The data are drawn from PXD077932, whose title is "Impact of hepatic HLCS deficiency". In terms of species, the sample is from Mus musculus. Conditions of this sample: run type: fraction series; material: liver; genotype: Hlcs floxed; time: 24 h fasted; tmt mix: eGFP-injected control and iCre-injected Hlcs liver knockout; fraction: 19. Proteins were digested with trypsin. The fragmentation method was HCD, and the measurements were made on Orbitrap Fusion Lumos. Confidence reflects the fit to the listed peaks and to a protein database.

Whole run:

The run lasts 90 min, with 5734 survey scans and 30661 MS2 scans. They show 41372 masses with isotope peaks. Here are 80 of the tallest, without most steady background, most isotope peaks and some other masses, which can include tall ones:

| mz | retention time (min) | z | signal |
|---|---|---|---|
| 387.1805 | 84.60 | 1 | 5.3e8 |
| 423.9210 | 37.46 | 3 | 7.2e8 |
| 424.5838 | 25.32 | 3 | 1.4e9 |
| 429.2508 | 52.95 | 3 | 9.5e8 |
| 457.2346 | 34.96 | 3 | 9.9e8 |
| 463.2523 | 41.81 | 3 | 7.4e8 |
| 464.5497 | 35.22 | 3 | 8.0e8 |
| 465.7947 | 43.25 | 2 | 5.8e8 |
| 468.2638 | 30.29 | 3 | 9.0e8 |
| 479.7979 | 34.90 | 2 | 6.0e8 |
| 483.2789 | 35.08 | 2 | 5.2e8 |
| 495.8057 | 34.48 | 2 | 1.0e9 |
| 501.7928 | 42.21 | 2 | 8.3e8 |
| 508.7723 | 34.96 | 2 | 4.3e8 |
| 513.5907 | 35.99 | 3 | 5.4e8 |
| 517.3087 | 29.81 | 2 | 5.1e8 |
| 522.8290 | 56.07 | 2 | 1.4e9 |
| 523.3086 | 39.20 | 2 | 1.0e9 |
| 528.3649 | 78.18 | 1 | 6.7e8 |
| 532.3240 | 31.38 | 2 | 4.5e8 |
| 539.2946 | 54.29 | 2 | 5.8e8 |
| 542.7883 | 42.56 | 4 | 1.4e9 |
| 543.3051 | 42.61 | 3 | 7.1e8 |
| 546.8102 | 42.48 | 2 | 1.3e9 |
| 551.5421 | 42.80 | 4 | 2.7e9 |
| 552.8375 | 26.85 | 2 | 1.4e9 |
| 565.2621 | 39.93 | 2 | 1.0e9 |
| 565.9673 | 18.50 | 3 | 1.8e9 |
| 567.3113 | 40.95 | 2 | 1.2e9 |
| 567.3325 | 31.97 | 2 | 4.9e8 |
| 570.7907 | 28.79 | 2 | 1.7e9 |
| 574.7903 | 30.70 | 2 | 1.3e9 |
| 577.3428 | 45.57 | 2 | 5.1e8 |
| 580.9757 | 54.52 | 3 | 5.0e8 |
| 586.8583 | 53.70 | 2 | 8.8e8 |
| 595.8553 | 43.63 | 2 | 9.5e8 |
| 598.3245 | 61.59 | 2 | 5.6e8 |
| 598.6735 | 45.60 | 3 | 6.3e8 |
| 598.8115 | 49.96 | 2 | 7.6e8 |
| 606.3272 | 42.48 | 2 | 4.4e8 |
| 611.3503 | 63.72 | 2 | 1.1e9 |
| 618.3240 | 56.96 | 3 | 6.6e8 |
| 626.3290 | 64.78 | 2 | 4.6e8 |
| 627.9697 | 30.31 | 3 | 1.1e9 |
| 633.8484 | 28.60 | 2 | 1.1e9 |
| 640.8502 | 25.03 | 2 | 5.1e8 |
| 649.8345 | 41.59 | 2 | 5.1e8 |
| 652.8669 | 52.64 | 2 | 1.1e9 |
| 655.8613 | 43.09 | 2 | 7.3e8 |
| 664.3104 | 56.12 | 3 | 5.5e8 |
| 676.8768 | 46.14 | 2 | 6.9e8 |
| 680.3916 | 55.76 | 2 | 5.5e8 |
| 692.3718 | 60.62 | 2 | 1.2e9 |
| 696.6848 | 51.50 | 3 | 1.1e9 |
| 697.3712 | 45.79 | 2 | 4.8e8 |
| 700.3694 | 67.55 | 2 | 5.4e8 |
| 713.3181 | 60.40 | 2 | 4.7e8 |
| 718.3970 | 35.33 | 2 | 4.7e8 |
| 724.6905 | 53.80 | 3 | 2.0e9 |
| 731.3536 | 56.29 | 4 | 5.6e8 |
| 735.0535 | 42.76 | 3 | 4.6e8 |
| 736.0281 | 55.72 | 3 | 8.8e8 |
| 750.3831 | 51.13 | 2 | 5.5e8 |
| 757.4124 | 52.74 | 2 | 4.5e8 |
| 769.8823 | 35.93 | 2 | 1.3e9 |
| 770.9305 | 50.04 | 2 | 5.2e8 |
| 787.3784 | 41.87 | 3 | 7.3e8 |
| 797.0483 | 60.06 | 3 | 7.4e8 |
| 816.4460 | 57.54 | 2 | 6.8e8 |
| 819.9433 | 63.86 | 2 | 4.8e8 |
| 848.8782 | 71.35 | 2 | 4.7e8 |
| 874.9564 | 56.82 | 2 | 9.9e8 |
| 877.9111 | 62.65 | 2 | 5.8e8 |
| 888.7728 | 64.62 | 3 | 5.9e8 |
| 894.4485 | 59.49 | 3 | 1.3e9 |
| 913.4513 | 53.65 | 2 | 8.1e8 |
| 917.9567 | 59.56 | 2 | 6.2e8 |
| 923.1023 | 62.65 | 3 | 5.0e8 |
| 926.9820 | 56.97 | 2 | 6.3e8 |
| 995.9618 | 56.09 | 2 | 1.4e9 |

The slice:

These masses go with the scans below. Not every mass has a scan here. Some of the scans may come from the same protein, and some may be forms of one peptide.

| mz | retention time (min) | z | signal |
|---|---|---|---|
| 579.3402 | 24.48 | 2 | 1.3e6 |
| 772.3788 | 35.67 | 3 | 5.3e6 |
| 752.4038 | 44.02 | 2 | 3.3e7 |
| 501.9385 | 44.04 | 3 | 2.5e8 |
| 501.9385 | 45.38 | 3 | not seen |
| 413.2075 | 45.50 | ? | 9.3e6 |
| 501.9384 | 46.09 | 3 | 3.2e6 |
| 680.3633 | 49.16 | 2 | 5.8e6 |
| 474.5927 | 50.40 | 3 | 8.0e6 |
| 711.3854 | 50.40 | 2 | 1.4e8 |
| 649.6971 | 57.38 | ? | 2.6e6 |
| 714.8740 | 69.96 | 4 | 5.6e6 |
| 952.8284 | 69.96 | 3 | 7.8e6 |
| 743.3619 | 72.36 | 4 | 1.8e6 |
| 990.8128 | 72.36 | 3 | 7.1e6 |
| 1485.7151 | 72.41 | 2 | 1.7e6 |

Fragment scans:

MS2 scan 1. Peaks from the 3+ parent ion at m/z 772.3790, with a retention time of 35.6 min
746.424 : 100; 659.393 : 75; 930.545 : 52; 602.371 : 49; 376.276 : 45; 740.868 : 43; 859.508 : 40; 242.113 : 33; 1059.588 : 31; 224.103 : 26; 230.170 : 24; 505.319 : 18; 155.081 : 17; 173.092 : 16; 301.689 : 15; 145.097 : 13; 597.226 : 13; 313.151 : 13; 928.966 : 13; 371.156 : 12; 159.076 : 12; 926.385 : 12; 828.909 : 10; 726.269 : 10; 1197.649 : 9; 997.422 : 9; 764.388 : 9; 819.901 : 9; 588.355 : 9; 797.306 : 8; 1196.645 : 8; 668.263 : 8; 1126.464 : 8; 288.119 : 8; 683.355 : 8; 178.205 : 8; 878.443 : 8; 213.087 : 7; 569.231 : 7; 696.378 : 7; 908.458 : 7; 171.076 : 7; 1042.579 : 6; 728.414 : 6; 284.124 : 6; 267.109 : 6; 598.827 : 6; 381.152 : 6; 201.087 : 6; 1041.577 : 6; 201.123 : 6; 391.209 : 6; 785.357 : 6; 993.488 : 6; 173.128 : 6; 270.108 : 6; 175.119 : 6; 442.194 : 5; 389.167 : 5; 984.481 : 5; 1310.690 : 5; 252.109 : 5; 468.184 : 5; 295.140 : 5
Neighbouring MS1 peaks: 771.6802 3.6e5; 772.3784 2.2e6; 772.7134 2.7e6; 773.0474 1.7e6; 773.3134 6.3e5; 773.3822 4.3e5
Top hit: ATSAETVESENHEALSGPEK(tmt) (almost certain, 99%)
Marked peaks:
y1 376.28
y2 505.32
y3 602.37
y3^2+ 301.69
y4 659.39
y5 746.42
y6 859.51
y7 930.55
y8 1059.59
y9 1196.65
y9^2+ 598.83
y10 1310.69
b2 173.09
b15^2+ 785.36
y5-H2O 728.41
y8-H2O 1041.58
y13-NH3^2+ 819.90
y16-NH3^2+ 984.48
b2-H2O 155.08
b3-H2O 242.11
b4-H2O 313.15
b5-H2O 442.19
a2 145.10
int(SA) 159.08
int(TV-CO) 173.13
int(AE) 201.09
int(TV) 201.12
int(NH) 252.11
int(HE) 267.11
int(SAE-H2O) 270.11
int(GPE) 284.12
int(SAE) 288.12
int(SGPE) 371.16
int(ENH) 381.15
int(TSAE) 389.17
int(SENH) 468.18
cleaved tag 230.17
y8-H2O 13C 1042.58
y9 13C 1197.65

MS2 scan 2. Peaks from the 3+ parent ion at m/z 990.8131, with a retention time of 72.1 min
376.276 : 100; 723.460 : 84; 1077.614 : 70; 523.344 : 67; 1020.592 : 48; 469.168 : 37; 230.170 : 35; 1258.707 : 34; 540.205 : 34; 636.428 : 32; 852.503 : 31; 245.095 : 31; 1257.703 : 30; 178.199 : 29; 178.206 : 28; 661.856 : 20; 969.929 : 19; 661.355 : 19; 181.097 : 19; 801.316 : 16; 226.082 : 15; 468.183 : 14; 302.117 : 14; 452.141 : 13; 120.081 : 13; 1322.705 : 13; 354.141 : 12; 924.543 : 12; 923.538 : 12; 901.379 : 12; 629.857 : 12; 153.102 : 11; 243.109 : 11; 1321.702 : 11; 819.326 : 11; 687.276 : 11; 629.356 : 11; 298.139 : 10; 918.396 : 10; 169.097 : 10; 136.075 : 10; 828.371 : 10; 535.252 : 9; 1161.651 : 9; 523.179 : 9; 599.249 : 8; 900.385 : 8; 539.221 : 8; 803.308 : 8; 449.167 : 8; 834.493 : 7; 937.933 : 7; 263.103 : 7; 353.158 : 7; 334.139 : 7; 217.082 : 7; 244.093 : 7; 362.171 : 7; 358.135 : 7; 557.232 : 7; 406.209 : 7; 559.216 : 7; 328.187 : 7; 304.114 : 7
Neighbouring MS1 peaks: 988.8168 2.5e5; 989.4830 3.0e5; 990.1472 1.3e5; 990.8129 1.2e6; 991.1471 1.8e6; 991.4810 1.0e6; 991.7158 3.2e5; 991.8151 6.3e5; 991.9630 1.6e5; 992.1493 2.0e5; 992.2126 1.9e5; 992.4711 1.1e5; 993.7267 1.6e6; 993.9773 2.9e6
Top hit: QNQDAFDVIITDSSDPM(ox)GPAESLFK(tmt) (highly likely, 95%)
Marked peaks:
y1 376.28
y2 523.34
y3 636.43
y4 723.46
y5 852.50
y6 923.54
y7 1020.59
y8 1077.61
y10 1321.70
y10^2+ 661.36
b2 243.11
b5 557.23
b7 819.33
b8 918.40
y5-H2O 834.49
y10-CH4SO 1257.70
y10-CH4SO^2+ 629.36
b2-NH3 226.08
b3-H2O 353.16
b3-NH3 354.14
b4-H2O 468.18
b4-NH3 469.17
b5-H2O 539.22
b5-NH3 540.21
b6-NH3 687.28
b7-H2O 801.32
b8-H2O 900.39
int(PA) 169.10
int(TD) 217.08
int(QD) 244.09
int(PM(ox)) 245.10
int(FD) 263.10
int(PAE) 298.14
int(PM(ox)G) 302.12
int(TDS) 304.11
int(DVI) 328.19
int(DAF) 334.14
int(NQD) 358.14
int(FDV) 362.17
int(DAFD) 449.17
int(PM(ox)GPAE) 599.25
F immonium 120.08
cleaved tag 230.17
y10-CH4SO^2+ 13C 629.86
y10^2+ 13C 661.86
y6 13C 924.54
y10-CH4SO 13C 1258.71
y10 13C 1322.71

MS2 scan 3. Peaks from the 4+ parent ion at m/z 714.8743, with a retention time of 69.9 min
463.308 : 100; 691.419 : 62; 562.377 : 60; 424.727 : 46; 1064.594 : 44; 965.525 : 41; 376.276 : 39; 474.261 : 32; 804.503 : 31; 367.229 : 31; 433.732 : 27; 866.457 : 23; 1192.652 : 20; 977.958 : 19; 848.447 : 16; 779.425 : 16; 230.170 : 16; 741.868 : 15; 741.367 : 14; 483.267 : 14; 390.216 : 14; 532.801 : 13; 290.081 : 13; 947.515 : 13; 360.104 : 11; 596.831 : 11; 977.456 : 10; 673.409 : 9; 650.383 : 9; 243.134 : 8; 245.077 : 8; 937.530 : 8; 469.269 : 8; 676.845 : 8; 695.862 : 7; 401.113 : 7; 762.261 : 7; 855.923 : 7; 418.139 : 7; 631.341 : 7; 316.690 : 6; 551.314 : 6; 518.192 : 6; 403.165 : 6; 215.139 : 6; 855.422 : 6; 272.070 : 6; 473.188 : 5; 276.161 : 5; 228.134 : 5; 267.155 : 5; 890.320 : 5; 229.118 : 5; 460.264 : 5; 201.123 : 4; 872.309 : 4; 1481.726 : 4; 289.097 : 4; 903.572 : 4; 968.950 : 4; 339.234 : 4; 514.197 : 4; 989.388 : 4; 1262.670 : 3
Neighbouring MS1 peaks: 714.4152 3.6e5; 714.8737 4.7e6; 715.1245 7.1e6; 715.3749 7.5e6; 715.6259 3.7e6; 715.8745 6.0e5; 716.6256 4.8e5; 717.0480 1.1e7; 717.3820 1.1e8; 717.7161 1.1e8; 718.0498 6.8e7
Top hit: (tmt)-HPSVESVVQC(cam)EIDEDVIEVSK(tmt) (almost certain, 99%)
Marked peaks:
y1 376.28
y2 463.31
y3 562.38
y4 691.42
y5 804.50
y6 903.57
y9 1262.67
b1 367.23
b3 551.31
b3^2+ 276.16
b4 650.38
b5 779.43
b5^2+ 390.22
b6 866.46
b6^2+ 433.73
b7 965.53
b7^2+ 483.27
b8 1064.59
b8^2+ 532.80
b9 1192.65
b9^2+ 596.83
b10^2+ 676.85
b11 1481.73
b11^2+ 741.37
b13^2+ 855.42
b15^2+ 977.46
y4-H2O 673.41
b3-H2O^2+ 267.16
b4-H2O^2+ 316.69
b6-H2O 848.45
b6-H2O^2+ 424.73
b7-H2O 947.52
b7-H2O^2+ 474.26
b15-NH3^2+ 968.95
a1 339.23
a7 937.53
int(VE-CO) 201.12
int(EI-CO) 215.14
int(VQ) 228.13
int(VE) 229.12
int(EI) 243.13
int(DE) 245.08
int(C(cam)E-H2O) 272.07
int(QC(cam)) 289.10
int(C(cam)E) 290.08
int(DED) 360.10
int(C(cam)EI) 403.17
int(QC(cam)E) 418.14
int(IDED) 473.19
int(C(cam)EID) 518.19
cleaved tag 230.17
b11^2+ 13C 741.87
b13^2+ 13C 855.92
b15^2+ 13C 977.96

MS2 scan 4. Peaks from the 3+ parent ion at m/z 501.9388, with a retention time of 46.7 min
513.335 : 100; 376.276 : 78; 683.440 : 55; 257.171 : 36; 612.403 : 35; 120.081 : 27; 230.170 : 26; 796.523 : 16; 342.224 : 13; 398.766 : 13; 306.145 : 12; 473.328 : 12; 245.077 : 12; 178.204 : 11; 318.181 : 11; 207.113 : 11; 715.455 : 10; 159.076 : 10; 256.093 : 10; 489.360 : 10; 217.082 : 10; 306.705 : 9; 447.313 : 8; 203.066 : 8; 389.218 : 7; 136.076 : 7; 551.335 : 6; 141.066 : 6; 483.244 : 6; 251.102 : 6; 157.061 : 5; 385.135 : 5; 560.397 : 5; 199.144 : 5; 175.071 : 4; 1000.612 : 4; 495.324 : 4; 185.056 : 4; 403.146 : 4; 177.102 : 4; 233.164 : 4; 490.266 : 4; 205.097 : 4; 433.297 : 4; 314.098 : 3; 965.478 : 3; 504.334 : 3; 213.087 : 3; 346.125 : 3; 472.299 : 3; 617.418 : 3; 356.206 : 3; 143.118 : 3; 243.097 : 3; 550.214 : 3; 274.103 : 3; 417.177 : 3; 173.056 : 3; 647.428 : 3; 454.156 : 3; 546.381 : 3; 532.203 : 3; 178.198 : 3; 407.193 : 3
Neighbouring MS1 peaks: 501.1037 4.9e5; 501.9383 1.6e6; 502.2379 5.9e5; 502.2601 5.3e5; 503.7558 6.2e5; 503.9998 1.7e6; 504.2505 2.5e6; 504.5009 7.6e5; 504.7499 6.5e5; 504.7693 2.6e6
Top hit: ASDETGFIAVHK(tmt) (almost certain, 99%)
Marked peaks:
y1 376.28
y2 513.34
y2^2+ 257.17
y3 612.40
y3^2+ 306.71
y4 683.44
y4^2+ 342.22
y5 796.52
y5^2+ 398.77
y6^2+ 472.30
y7 1000.61
y8^2+ 551.34
b2 159.08
b3 274.10
b4 403.15
y2-H2O 495.32
b2-H2O 141.07
b3-H2O 256.09
b4-H2O 385.14
int(SD-CO) 175.07
int(GF-CO) 177.10
int(SD-H2O) 185.06
int(SD) 203.07
int(GF) 205.10
int(DE-CO) 217.08
int(DE) 245.08
int(TGF) 306.15
int(GFI) 318.18
int(DET) 346.13
int(GFIA) 389.22
F immonium 120.08
cleaved tag 230.17

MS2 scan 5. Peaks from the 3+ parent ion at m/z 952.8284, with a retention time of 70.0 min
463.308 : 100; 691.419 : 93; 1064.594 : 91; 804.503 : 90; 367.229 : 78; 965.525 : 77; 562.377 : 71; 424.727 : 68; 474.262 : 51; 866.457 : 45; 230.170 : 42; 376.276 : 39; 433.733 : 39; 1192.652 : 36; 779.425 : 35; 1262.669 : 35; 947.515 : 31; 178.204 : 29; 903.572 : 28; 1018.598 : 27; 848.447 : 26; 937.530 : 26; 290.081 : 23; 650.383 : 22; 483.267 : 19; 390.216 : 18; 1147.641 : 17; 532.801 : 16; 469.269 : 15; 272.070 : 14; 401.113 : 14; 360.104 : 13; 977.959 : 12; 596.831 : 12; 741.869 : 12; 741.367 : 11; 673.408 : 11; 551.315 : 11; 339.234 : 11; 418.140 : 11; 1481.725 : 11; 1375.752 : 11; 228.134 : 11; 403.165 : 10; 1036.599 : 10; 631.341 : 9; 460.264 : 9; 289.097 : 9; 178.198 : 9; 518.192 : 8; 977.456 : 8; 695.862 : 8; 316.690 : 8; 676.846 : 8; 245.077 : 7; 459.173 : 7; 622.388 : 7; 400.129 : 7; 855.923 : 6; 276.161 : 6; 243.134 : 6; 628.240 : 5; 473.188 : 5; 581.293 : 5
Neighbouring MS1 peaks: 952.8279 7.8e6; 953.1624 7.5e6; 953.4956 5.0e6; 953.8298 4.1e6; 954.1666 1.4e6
The same neutral mass as scan 3, at another charge and at about the same time. The peaks in common include that scan's b15^2+, y1, y2, y3, y4, y5, y6 and y9.
Top hit: (tmt)-HPSVESVVQC(cam)EIDEDVIEVSK(tmt) (almost certain, 99%)
Marked peaks:
y1 376.28
y2 463.31
y3 562.38
y4 691.42
y5 804.50
y6 903.57
y7 1018.60
y8 1147.64
y9 1262.67
y10 1375.75
b1 367.23
b3 551.32
b3^2+ 276.16
b4 650.38
b5 779.43
b5^2+ 390.22
b6 866.46
b6^2+ 433.73
b7 965.53
b7^2+ 483.27
b8 1064.59
b8^2+ 532.80
b9 1192.65
b9^2+ 596.83
b10^2+ 676.85
b11 1481.73
b11^2+ 741.37
b15^2+ 977.46
y4-H2O 673.41
b4-H2O^2+ 316.69
b6-H2O 848.45
b6-H2O^2+ 424.73
b7-H2O 947.52
b7-H2O^2+ 474.26
a1 339.23
a4 622.39
a7 937.53
a8 1036.60
int(VQ) 228.13
int(EI) 243.13
int(DE) 245.08
int(C(cam)E-H2O) 272.07
int(QC(cam)) 289.10
int(C(cam)E) 290.08
int(DED) 360.10
int(QC(cam)E-H2O) 400.13
int(C(cam)EI) 403.17
int(QC(cam)E) 418.14
int(DEDV) 459.17
int(IDED) 473.19
int(C(cam)EID) 518.19
cleaved tag 230.17
b11^2+ 13C 741.87
b15^2+ 13C 977.96

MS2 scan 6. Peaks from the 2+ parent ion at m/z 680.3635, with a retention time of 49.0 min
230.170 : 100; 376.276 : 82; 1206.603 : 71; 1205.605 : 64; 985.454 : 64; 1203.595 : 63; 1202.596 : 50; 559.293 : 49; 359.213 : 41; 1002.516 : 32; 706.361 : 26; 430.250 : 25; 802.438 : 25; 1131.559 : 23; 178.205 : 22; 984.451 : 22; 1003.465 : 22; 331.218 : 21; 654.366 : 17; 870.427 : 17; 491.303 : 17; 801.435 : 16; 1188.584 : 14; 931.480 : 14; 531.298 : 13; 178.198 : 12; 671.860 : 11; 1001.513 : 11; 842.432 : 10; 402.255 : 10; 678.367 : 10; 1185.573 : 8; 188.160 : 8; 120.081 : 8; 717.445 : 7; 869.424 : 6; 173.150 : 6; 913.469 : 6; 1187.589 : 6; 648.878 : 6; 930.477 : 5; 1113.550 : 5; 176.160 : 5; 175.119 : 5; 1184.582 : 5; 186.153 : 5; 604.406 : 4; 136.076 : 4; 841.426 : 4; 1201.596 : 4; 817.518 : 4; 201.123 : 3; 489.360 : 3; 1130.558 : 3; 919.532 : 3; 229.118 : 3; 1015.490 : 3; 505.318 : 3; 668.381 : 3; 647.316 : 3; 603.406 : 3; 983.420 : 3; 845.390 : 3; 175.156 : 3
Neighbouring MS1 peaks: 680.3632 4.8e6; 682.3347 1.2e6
Top hit: (tmt)-EAEFYDK(tmt) (almost certain, 99%)
Marked peaks:
y1 376.28
y2 491.30
y3 654.37
y4 801.44
y5 930.48
y6 1001.51
b1 359.21
b2 430.25
b3 559.29
b4 706.36
b5 869.42
b6 984.45
a1 331.22
a2 402.26
a3 531.30
a4 678.37
a5 841.43
F immonium 120.08
Y immonium 136.08
cleaved tag 230.17

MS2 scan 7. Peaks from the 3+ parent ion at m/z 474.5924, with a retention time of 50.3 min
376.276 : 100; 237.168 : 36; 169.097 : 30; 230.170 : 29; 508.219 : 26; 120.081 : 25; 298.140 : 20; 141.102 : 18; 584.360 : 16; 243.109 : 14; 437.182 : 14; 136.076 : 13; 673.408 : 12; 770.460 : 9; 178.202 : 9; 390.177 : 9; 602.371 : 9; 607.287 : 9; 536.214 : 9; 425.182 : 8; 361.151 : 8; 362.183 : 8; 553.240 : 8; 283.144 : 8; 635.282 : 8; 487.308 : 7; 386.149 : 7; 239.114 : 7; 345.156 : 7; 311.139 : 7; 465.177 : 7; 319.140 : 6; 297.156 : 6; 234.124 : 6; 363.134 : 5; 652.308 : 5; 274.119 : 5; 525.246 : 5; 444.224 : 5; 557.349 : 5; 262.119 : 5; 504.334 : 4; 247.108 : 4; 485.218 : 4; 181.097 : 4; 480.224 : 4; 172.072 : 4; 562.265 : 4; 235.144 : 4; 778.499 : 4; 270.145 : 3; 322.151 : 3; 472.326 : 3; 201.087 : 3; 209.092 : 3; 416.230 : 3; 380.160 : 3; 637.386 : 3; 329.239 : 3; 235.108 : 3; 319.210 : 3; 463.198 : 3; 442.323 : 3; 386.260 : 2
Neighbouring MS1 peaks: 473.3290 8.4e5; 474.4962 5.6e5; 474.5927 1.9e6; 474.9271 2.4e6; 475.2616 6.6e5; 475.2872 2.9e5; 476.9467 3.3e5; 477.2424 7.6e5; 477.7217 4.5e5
Top hit: AGNFYVPAEPK(tmt) (almost certain, 99%)
Marked peaks:
y1 376.28
y2^2+ 237.17
y3 602.37
y4 673.41
y5 770.46
b3 243.11
b4 390.18
b5 553.24
b6 652.31
y3-H2O 584.36
b5-NH3 536.21
b6-NH3 635.28
a4 362.18
a5 525.25
int(PA-CO) 141.10
int(PA) 169.10
int(GN) 172.07
int(AE) 201.09
int(NF-CO) 234.12
int(NF) 262.12
int(FY-CO) 283.14
int(PAE) 298.14
int(FY) 311.14
int(GNF) 319.14
int(NFY) 425.18
F immonium 120.08
Y immonium 136.08
cleaved tag 230.17

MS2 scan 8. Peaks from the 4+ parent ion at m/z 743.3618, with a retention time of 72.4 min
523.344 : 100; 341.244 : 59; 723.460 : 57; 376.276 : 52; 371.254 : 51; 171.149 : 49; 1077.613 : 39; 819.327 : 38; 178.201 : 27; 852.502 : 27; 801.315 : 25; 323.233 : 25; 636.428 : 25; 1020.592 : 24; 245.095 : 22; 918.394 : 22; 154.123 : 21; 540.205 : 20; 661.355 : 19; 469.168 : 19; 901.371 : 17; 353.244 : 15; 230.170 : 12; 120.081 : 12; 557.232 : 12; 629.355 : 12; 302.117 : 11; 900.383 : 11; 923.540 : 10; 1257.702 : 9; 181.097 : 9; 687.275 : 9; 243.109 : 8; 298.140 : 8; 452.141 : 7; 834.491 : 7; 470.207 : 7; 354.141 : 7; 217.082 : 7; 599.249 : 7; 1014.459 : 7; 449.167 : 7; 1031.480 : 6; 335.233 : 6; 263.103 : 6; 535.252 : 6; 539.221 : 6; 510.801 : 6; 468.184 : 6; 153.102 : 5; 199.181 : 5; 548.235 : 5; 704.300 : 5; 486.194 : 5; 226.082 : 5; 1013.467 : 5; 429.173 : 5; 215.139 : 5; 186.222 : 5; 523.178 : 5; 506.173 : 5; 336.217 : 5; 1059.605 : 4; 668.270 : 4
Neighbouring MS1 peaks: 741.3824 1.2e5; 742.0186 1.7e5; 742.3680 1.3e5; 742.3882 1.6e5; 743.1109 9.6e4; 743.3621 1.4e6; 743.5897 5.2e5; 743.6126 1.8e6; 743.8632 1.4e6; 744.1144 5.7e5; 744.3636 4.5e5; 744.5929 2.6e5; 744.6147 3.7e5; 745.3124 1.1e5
The same neutral mass as scan 2, at another charge and at about the same time. Shared peaks include scan 2's y2, y3, y4, y5, y6, y7, y8 and y10^2+.
Top hit: QNQDAFDVIITDSSDPM(ox)GPAESLFK(tmt) (highly likely, 95%) / QNQDAFDVIITDSSDP(ox)MGPAESLFK(tmt) (less likely, 5%)
The doubt is over which residue is modified.
Marked peaks, assuming the first:
y1 376.28
y2 523.34
y3 636.43
y4 723.46
y5 852.50
y6 923.54
y7 1020.59
y7^2+ 510.80
y8 1077.61
y10^2+ 661.36
b2 243.11
b4 486.19
b5 557.23
b6 704.30
b7 819.33
b8 918.39
b9 1031.48
y5-H2O 834.49
y8-H2O 1059.61
y10-CH4SO 1257.70
y10-CH4SO^2+ 629.36
b2-NH3 226.08
b3-NH3 354.14
b4-H2O 468.18
b4-NH3 469.17
b5-H2O 539.22
b5-NH3 540.21
b6-NH3 687.28
b7-H2O 801.32
b8-H2O 900.38
b8-NH3 901.37
b9-H2O 1013.47
b9-NH3 1014.46
int(IT) 215.14
int(TD) 217.08
int(PM(ox)) 245.10
int(FD) 263.10
int(PAE) 298.14
int(PM(ox)G) 302.12
int(NQDA) 429.17
int(DAFD) 449.17
int(PM(ox)GPA) 470.21
int(PM(ox)GPAE) 599.25
F immonium 120.08
cleaved tag 230.17

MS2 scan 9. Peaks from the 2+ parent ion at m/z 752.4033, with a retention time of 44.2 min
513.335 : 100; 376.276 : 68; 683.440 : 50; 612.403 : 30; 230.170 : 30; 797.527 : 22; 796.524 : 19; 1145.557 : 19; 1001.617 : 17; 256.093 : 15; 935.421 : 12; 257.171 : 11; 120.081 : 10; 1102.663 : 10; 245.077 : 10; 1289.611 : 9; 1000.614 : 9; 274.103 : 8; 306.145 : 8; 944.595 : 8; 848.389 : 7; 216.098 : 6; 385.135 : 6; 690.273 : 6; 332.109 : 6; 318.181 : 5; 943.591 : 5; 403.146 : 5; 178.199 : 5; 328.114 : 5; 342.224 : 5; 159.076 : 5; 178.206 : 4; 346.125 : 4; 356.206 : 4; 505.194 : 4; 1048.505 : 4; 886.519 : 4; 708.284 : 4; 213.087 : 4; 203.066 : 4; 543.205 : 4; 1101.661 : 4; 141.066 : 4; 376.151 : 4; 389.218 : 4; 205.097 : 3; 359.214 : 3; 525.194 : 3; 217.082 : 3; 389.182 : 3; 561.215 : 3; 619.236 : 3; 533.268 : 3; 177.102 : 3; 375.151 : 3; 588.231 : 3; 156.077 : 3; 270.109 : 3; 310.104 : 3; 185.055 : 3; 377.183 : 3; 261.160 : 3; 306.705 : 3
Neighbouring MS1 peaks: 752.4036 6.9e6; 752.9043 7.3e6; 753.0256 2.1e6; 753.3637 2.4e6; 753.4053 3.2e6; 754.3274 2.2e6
The same neutral mass as scan 4, at another charge, but 2 min earlier. Shared peaks include that scan's b3, b4, y1, y2, y3, y4, y5 and y7.
Top hit: ASDETGFIAVHK(tmt) (almost certain, 99%)
Marked peaks:
y1 376.28
y2 513.34
y3 612.40
y4 683.44
y5 796.52
y6 943.59
y7 1000.61
y8 1101.66
b2 159.08
b3 274.10
b4 403.15
b6 561.22
b7 708.28
b2-H2O 141.07
b3-H2O 256.09
b4-H2O 385.14
b6-H2O 543.21
b7-H2O 690.27
a4 375.15
int(GF-CO) 177.10
int(SD-H2O) 185.06
int(SD) 203.07
int(GF) 205.10
int(DE-CO) 217.08
int(DE) 245.08
int(FI) 261.16
int(TGF) 306.15
int(GFI) 318.18
int(DET-H2O) 328.11
int(SDE) 332.11
int(DET) 346.13
int(GFIA) 389.22
F immonium 120.08
cleaved tag 230.17

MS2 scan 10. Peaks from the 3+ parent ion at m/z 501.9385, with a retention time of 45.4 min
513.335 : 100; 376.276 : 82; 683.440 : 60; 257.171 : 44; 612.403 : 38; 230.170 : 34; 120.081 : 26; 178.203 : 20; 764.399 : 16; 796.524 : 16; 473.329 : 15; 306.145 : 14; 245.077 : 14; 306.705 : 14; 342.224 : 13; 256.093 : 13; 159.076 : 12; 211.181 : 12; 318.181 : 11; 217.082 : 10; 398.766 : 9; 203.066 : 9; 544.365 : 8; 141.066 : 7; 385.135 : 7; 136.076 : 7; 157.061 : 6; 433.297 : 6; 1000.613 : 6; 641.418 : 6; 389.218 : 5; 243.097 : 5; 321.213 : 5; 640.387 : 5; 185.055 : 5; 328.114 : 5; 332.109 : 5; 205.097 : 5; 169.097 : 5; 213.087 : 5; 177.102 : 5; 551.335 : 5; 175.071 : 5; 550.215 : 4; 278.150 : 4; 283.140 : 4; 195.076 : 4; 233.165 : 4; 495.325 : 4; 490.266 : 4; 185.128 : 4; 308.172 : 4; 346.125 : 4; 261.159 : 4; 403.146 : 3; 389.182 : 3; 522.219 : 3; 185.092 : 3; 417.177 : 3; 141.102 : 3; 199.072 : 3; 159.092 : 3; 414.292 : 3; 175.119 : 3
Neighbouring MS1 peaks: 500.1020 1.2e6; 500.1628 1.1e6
The same precursor as scan 4. Recurring here: that scan's y3, y3^2+, y4, y4^2+, y5, y5^2+, y7 and y8^2+.
Top hit: ASDETGFIAVHK(tmt) (almost certain, 99%)
Marked peaks:
y1 376.28
y2 513.34
y2^2+ 257.17
y3 612.40
y3^2+ 306.71
y4 683.44
y4^2+ 342.22
y5 796.52
y5^2+ 398.77
y7 1000.61
y8^2+ 551.34
b2 159.08
b4 403.15
y2-H2O 495.33
b2-H2O 141.07
b3-H2O 256.09
b4-H2O 385.14
int(SD-CO) 175.07
int(GF-CO) 177.10
int(SD-H2O) 185.06
int(IA) 185.13
int(SD) 203.07
int(GF) 205.10
int(DE-CO) 217.08
int(FI-CO) 233.17
int(DE) 245.08
int(FI) 261.16
int(TGF) 306.15
int(AVH) 308.17
int(GFI) 318.18
int(DET-H2O) 328.11
int(SDE) 332.11
int(DET) 346.13
int(GFIA) 389.22
F immonium 120.08
cleaved tag 230.17

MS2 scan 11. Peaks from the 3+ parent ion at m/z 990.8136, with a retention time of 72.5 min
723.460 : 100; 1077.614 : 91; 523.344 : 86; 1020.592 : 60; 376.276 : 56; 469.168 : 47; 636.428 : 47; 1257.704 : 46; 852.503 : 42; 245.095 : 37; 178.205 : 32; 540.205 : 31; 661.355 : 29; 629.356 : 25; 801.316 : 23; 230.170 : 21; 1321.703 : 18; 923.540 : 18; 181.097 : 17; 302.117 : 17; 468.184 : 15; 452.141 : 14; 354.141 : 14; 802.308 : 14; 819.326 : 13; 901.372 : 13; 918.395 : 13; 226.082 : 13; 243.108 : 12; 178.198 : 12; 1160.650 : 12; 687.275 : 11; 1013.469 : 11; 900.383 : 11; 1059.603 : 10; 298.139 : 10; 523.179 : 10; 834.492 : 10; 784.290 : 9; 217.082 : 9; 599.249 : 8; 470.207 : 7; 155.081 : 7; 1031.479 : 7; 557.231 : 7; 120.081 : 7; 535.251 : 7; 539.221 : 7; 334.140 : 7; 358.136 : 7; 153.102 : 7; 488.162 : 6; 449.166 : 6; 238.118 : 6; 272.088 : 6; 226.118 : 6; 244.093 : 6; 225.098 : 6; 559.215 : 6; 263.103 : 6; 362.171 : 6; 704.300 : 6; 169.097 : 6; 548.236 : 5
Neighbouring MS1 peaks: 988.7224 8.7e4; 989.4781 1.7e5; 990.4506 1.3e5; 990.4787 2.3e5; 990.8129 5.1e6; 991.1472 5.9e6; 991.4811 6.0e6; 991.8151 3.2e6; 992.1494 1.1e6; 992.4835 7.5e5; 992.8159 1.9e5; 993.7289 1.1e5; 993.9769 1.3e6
Same neutral mass as scan 8, at another charge and at about the same time. Shared peaks include scan 8's y2, y3, y4, y5, y6, y7, y8 and y10^2+.
Top hit: QNQDAFDVIITDSSDPM(ox)GPAESLFK(tmt) (highly likely, 95%)
Marked peaks:
y1 376.28
y2 523.34
y3 636.43
y4 723.46
y5 852.50
y6 923.54
y7 1020.59
y8 1077.61
y10 1321.70
y10^2+ 661.36
b2 243.11
b5 557.23
b6 704.30
b7 819.33
b8 918.40
b9 1031.48
y5-H2O 834.49
y8-H2O 1059.60
y9-CH4SO 1160.65
y10-CH4SO 1257.70
y10-CH4SO^2+ 629.36
b2-H2O 225.10
b2-NH3 226.08
b3-NH3 354.14
b4-H2O 468.18
b4-NH3 469.17
b5-H2O 539.22
b5-NH3 540.21
b6-NH3 687.28
b7-H2O 801.32
b7-NH3 802.31
b8-H2O 900.38
b8-NH3 901.37
b9-H2O 1013.47
int(GP) 155.08
int(PA) 169.10
int(TD) 217.08
int(GPA) 226.12
int(QD) 244.09
int(PM(ox)) 245.10
int(FD) 263.10
int(PAE) 298.14
int(PM(ox)G) 302.12
int(DAF) 334.14
int(NQD) 358.14
int(FDV) 362.17
int(DAFD) 449.17
int(PM(ox)GPA) 470.21
int(PM(ox)GPAE) 599.25
F immonium 120.08
cleaved tag 230.17

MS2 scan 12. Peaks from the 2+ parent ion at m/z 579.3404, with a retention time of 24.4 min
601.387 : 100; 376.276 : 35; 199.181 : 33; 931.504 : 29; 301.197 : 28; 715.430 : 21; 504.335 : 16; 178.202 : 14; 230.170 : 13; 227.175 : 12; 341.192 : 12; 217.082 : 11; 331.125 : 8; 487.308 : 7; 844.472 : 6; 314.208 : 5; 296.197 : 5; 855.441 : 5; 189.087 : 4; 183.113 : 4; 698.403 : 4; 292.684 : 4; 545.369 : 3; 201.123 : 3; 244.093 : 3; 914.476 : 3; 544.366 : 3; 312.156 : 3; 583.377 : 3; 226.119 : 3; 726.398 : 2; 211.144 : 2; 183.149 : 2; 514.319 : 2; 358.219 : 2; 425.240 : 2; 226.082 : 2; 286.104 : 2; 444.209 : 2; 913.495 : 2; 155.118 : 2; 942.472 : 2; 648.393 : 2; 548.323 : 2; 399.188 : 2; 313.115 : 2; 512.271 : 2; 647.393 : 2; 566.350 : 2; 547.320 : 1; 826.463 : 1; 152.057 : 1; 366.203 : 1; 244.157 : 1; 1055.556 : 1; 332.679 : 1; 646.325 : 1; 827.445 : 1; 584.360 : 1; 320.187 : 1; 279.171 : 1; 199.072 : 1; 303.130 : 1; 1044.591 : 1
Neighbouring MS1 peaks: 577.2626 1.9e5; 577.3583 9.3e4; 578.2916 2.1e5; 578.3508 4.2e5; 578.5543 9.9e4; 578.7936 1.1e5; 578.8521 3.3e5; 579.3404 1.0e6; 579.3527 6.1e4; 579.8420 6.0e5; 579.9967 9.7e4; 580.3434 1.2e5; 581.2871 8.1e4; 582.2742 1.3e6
Top hit: IISENPQK(tmt) (almost certain, 99%)
Marked peaks:
y1 376.28
y2 504.34
y3 601.39
y4 715.43
y4^2+ 358.22
y5 844.47
y6 931.50
y7 1044.59
b2 227.18
b3 314.21
y2-NH3 487.31
y3-H2O 583.38
y3-NH3 584.36
y4-NH3 698.40
y5-H2O 826.46
y5-NH3 827.45
y6-H2O 913.50
y6-NH3 914.48
b3-H2O 296.20
b4-H2O 425.24
a2 199.18
int(IS-H2O) 183.11
int(SE-CO) 189.09
int(SE-H2O) 199.07
int(IS) 201.12
int(SE) 217.08
int(EN-H2O) 226.08
int(PQ) 226.12
int(EN) 244.09
int(SEN-H2O) 313.12
int(SEN) 331.13
int(ISEN) 444.21
cleaved tag 230.17

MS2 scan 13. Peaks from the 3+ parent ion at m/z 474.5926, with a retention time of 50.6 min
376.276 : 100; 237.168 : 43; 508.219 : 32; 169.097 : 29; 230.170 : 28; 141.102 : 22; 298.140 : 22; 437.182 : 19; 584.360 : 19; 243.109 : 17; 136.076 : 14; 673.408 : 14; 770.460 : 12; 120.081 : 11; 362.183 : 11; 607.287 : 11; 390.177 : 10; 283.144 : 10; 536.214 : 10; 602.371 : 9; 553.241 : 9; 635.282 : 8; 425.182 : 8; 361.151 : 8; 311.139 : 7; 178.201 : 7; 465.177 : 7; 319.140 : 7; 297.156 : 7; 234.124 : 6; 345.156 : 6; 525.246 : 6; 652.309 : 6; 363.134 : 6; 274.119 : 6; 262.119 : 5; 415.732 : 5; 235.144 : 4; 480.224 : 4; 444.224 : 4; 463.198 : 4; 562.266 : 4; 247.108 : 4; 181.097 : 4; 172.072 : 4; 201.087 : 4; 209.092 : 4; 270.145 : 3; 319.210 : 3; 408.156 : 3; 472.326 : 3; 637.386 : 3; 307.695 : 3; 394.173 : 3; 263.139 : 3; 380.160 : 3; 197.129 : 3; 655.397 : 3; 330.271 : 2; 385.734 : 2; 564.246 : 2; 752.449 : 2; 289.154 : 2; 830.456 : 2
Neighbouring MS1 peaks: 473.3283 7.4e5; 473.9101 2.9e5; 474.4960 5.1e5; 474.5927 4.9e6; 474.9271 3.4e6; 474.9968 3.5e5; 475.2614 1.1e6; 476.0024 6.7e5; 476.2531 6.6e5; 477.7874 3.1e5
Same precursor as scan 7 and at about the same time. The peaks in common include scan 7's b4, b5, b6, y1, y2^2+, y3, y4 and y5.
Top hit: AGNFYVPAEPK(tmt) (almost certain, 99%)
Marked peaks:
y1 376.28
y2^2+ 237.17
y3 602.37
y4 673.41
y5 770.46
y5^2+ 385.73
b3 243.11
b4 390.18
b5 553.24
b6 652.31
y3-H2O 584.36
y4-H2O 655.40
y5-H2O 752.45
b5-NH3 536.21
b6-NH3 635.28
a4 362.18
a5 525.25
int(PA-CO) 141.10
int(PA) 169.10
int(GN) 172.07
int(VP) 197.13
int(AE) 201.09
int(NF-CO) 234.12
int(YV-CO) 235.14
int(NF) 262.12
int(YV) 263.14
int(FY-CO) 283.14
int(PAE) 298.14
int(FY) 311.14
int(GNF) 319.14
int(NFY) 425.18
F immonium 120.08
Y immonium 136.08
cleaved tag 230.17

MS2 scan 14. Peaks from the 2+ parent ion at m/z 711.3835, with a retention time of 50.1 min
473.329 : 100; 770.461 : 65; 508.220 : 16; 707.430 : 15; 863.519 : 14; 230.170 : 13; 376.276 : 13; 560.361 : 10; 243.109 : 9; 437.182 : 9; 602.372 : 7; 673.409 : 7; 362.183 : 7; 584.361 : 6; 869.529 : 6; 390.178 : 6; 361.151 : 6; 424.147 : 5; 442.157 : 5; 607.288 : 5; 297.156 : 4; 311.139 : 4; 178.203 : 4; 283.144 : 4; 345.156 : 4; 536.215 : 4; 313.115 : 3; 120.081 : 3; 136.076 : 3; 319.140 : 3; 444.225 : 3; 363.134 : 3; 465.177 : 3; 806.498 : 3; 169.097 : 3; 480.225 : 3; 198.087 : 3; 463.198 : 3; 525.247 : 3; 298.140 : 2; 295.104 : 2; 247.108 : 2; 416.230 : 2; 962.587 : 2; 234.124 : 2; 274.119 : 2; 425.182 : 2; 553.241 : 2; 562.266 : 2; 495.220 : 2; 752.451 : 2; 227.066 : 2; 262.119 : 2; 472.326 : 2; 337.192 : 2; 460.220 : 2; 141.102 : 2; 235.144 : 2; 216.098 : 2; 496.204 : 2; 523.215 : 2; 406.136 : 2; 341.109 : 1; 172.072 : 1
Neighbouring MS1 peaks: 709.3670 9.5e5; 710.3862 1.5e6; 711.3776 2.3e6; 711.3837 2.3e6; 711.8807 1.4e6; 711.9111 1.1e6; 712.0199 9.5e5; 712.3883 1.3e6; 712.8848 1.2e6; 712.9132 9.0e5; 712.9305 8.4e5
Same neutral mass as scan 7, at another charge and at about the same time. Shared peaks include that scan's b3, b4, b5, y1, y3, y4 and y5.
Top hit: AGNFYVPAEPK(tmt) (almost certain, 99%)
Marked peaks:
y1 376.28
y2 473.33
y3 602.37
y4 673.41
y5 770.46
y6 869.53
b3 243.11
b4 390.18
b5 553.24
y3-H2O 584.36
y5-H2O 752.45
b5-NH3 536.22
a4 362.18
a5 525.25
int(PA-CO) 141.10
int(PA) 169.10
int(GN) 172.07
int(NF-CO) 234.12
int(NF) 262.12
int(FY-CO) 283.14
int(PAE) 298.14
int(FY) 311.14
int(GNF) 319.14
int(NFY) 425.18
F immonium 120.08
Y immonium 136.08
cleaved tag 230.17

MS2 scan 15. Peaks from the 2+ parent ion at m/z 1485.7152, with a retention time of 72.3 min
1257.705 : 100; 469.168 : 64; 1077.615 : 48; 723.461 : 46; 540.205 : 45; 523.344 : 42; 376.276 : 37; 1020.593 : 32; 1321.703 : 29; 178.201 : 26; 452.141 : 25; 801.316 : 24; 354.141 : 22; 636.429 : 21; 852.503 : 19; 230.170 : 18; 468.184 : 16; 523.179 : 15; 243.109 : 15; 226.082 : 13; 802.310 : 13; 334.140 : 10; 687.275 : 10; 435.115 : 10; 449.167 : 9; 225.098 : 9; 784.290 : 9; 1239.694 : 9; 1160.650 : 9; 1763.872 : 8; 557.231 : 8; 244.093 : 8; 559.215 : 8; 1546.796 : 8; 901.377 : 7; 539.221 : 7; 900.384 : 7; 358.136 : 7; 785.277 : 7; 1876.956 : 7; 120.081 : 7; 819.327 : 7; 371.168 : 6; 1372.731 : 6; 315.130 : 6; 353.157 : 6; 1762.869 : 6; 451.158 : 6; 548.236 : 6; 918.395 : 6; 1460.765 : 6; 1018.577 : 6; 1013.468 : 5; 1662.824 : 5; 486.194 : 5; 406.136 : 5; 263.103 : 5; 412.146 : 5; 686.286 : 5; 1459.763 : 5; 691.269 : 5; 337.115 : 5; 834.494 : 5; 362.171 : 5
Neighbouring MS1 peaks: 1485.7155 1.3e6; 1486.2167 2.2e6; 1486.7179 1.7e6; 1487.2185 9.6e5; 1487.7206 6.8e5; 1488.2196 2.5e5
Same neutral mass as scan 2, in a different charge state and at about the same time. Recurring here: scan 2's y1, y2, y3, y4, y5, y7, y8 and y10.
Top hit: QNQDAFDVIITDSSDPM(ox)GPAESLFK(tmt) (almost certain, 98%)
Marked peaks:
y1 376.28
y2 523.34
y3 636.43
y4 723.46
y5 852.50
y7 1020.59
y8 1077.62
y10 1321.70
b2 243.11
b3 371.17
b4 486.19
b5 557.23
b7 819.33
b8 918.40
y5-H2O 834.49
y9-CH4SO 1160.65
y10-CH4SO 1257.71
y11-CH4SO 1372.73
y12-CH4SO 1459.76
y13-CH4SO 1546.80
y15-CH4SO 1762.87
b2-H2O 225.10
b2-NH3 226.08
b3-H2O 353.16
b3-NH3 354.14
b4-H2O 468.18
b4-NH3 469.17
b5-H2O 539.22
b5-NH3 540.21
b6-H2O 686.29
b6-NH3 687.28
b7-H2O 801.32
b8-H2O 900.38
b8-NH3 901.38
b9-H2O 1013.47
int(QD) 244.09
int(FD) 263.10
int(QDA) 315.13
int(DAF) 334.14
int(NQD) 358.14
int(FDV) 362.17
int(DAFD) 449.17
F immonium 120.08
cleaved tag 230.17
y12-CH4SO 13C 1460.77
y15-CH4SO 13C 1763.87

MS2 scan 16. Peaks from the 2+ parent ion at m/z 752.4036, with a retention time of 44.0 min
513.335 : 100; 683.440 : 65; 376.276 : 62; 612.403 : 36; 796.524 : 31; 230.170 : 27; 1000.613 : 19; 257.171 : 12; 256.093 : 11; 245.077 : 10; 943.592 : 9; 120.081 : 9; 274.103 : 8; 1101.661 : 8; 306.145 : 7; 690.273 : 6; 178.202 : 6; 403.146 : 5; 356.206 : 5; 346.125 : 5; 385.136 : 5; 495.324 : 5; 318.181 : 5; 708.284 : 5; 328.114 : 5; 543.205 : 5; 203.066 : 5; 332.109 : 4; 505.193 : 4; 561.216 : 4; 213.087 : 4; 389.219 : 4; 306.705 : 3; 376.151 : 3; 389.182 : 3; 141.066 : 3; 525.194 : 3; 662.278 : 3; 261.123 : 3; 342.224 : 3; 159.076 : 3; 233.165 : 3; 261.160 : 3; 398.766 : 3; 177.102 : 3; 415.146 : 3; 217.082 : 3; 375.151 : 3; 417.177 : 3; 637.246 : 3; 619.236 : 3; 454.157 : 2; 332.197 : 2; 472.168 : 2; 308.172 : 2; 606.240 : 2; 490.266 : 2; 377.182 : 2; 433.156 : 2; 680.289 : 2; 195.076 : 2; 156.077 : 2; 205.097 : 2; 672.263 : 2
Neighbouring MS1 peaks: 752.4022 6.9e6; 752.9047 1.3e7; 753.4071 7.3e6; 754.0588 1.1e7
The same precursor as scan 9 and at about the same time. The peaks in common include that scan's y1, y2, y3, y4, y5, y6, y7 and y8.
Top hit: ASDETGFIAVHK(tmt) (almost certain, 99%)
Marked peaks:
y1 376.28
y2 513.34
y3 612.40
y4 683.44
y5 796.52
y6 943.59
y7 1000.61
y8 1101.66
b2 159.08
b3 274.10
b4 403.15
b6 561.22
b7 708.28
y2-H2O 495.32
b2-H2O 141.07
b3-H2O 256.09
b4-H2O 385.14
b6-H2O 543.21
b7-H2O 690.27
a4 375.15
a7 680.29
int(GF-CO) 177.10
int(SD) 203.07
int(GF) 205.10
int(DE-CO) 217.08
int(FI-CO) 233.17
int(DE) 245.08
int(FI) 261.16
int(TGF) 306.15
int(AVH) 308.17
int(GFI) 318.18
int(DET-H2O) 328.11
int(SDE) 332.11
int(FIA) 332.20
int(DET) 346.13
int(GFIA) 389.22
int(SDET) 433.16
F immonium 120.08
cleaved tag 230.17

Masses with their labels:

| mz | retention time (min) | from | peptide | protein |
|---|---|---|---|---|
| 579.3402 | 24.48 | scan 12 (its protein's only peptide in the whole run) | IISENPQK(tmt) | Acsf3 (rests on one peptide) |
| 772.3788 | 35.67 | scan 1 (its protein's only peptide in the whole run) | ATSAETVESENHEALSGPEK(tmt) | Mindy1 (rests on one peptide) |
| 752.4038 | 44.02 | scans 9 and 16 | ASDETGFIAVHK(tmt) | Ephx2 |
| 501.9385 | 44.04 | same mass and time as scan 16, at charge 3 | ASDETGFIAVHK(tmt) | Ephx2 |
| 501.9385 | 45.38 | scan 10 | ASDETGFIAVHK(tmt) | Ephx2 |
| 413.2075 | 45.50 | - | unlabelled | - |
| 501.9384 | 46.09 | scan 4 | ASDETGFIAVHK(tmt) | Ephx2 |
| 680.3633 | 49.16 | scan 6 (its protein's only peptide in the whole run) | (tmt)-EAEFYDK(tmt) | Zfyve21 (rests on one peptide) |
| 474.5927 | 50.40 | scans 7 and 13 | AGNFYVPAEPK(tmt) | Rpl7 |
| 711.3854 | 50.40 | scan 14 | AGNFYVPAEPK(tmt) | Rpl7 |
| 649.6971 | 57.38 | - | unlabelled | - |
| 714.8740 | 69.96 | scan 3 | (tmt)-HPSVESVVQC(cam)EIDEDVIEVSK(tmt) | Srm |
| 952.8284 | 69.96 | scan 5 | (tmt)-HPSVESVVQC(cam)EIDEDVIEVSK(tmt) | Srm |
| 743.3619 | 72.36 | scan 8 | QNQDAFDVIITDSSDPM(ox)GPAESLFK(tmt) (site uncertain) | Srm |
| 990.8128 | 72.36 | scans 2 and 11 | QNQDAFDVIITDSSDPM(ox)GPAESLFK(tmt) | Srm |
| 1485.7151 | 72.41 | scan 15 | QNQDAFDVIITDSSDPM(ox)GPAESLFK(tmt) | Srm |

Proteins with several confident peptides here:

- Scans 2, 3, 5, 8, 11 and 15: 2 peptides of Spermidine synthase (Srm, Q64674). These scans cover residues 114-134 and 162-186 of its 302 residues.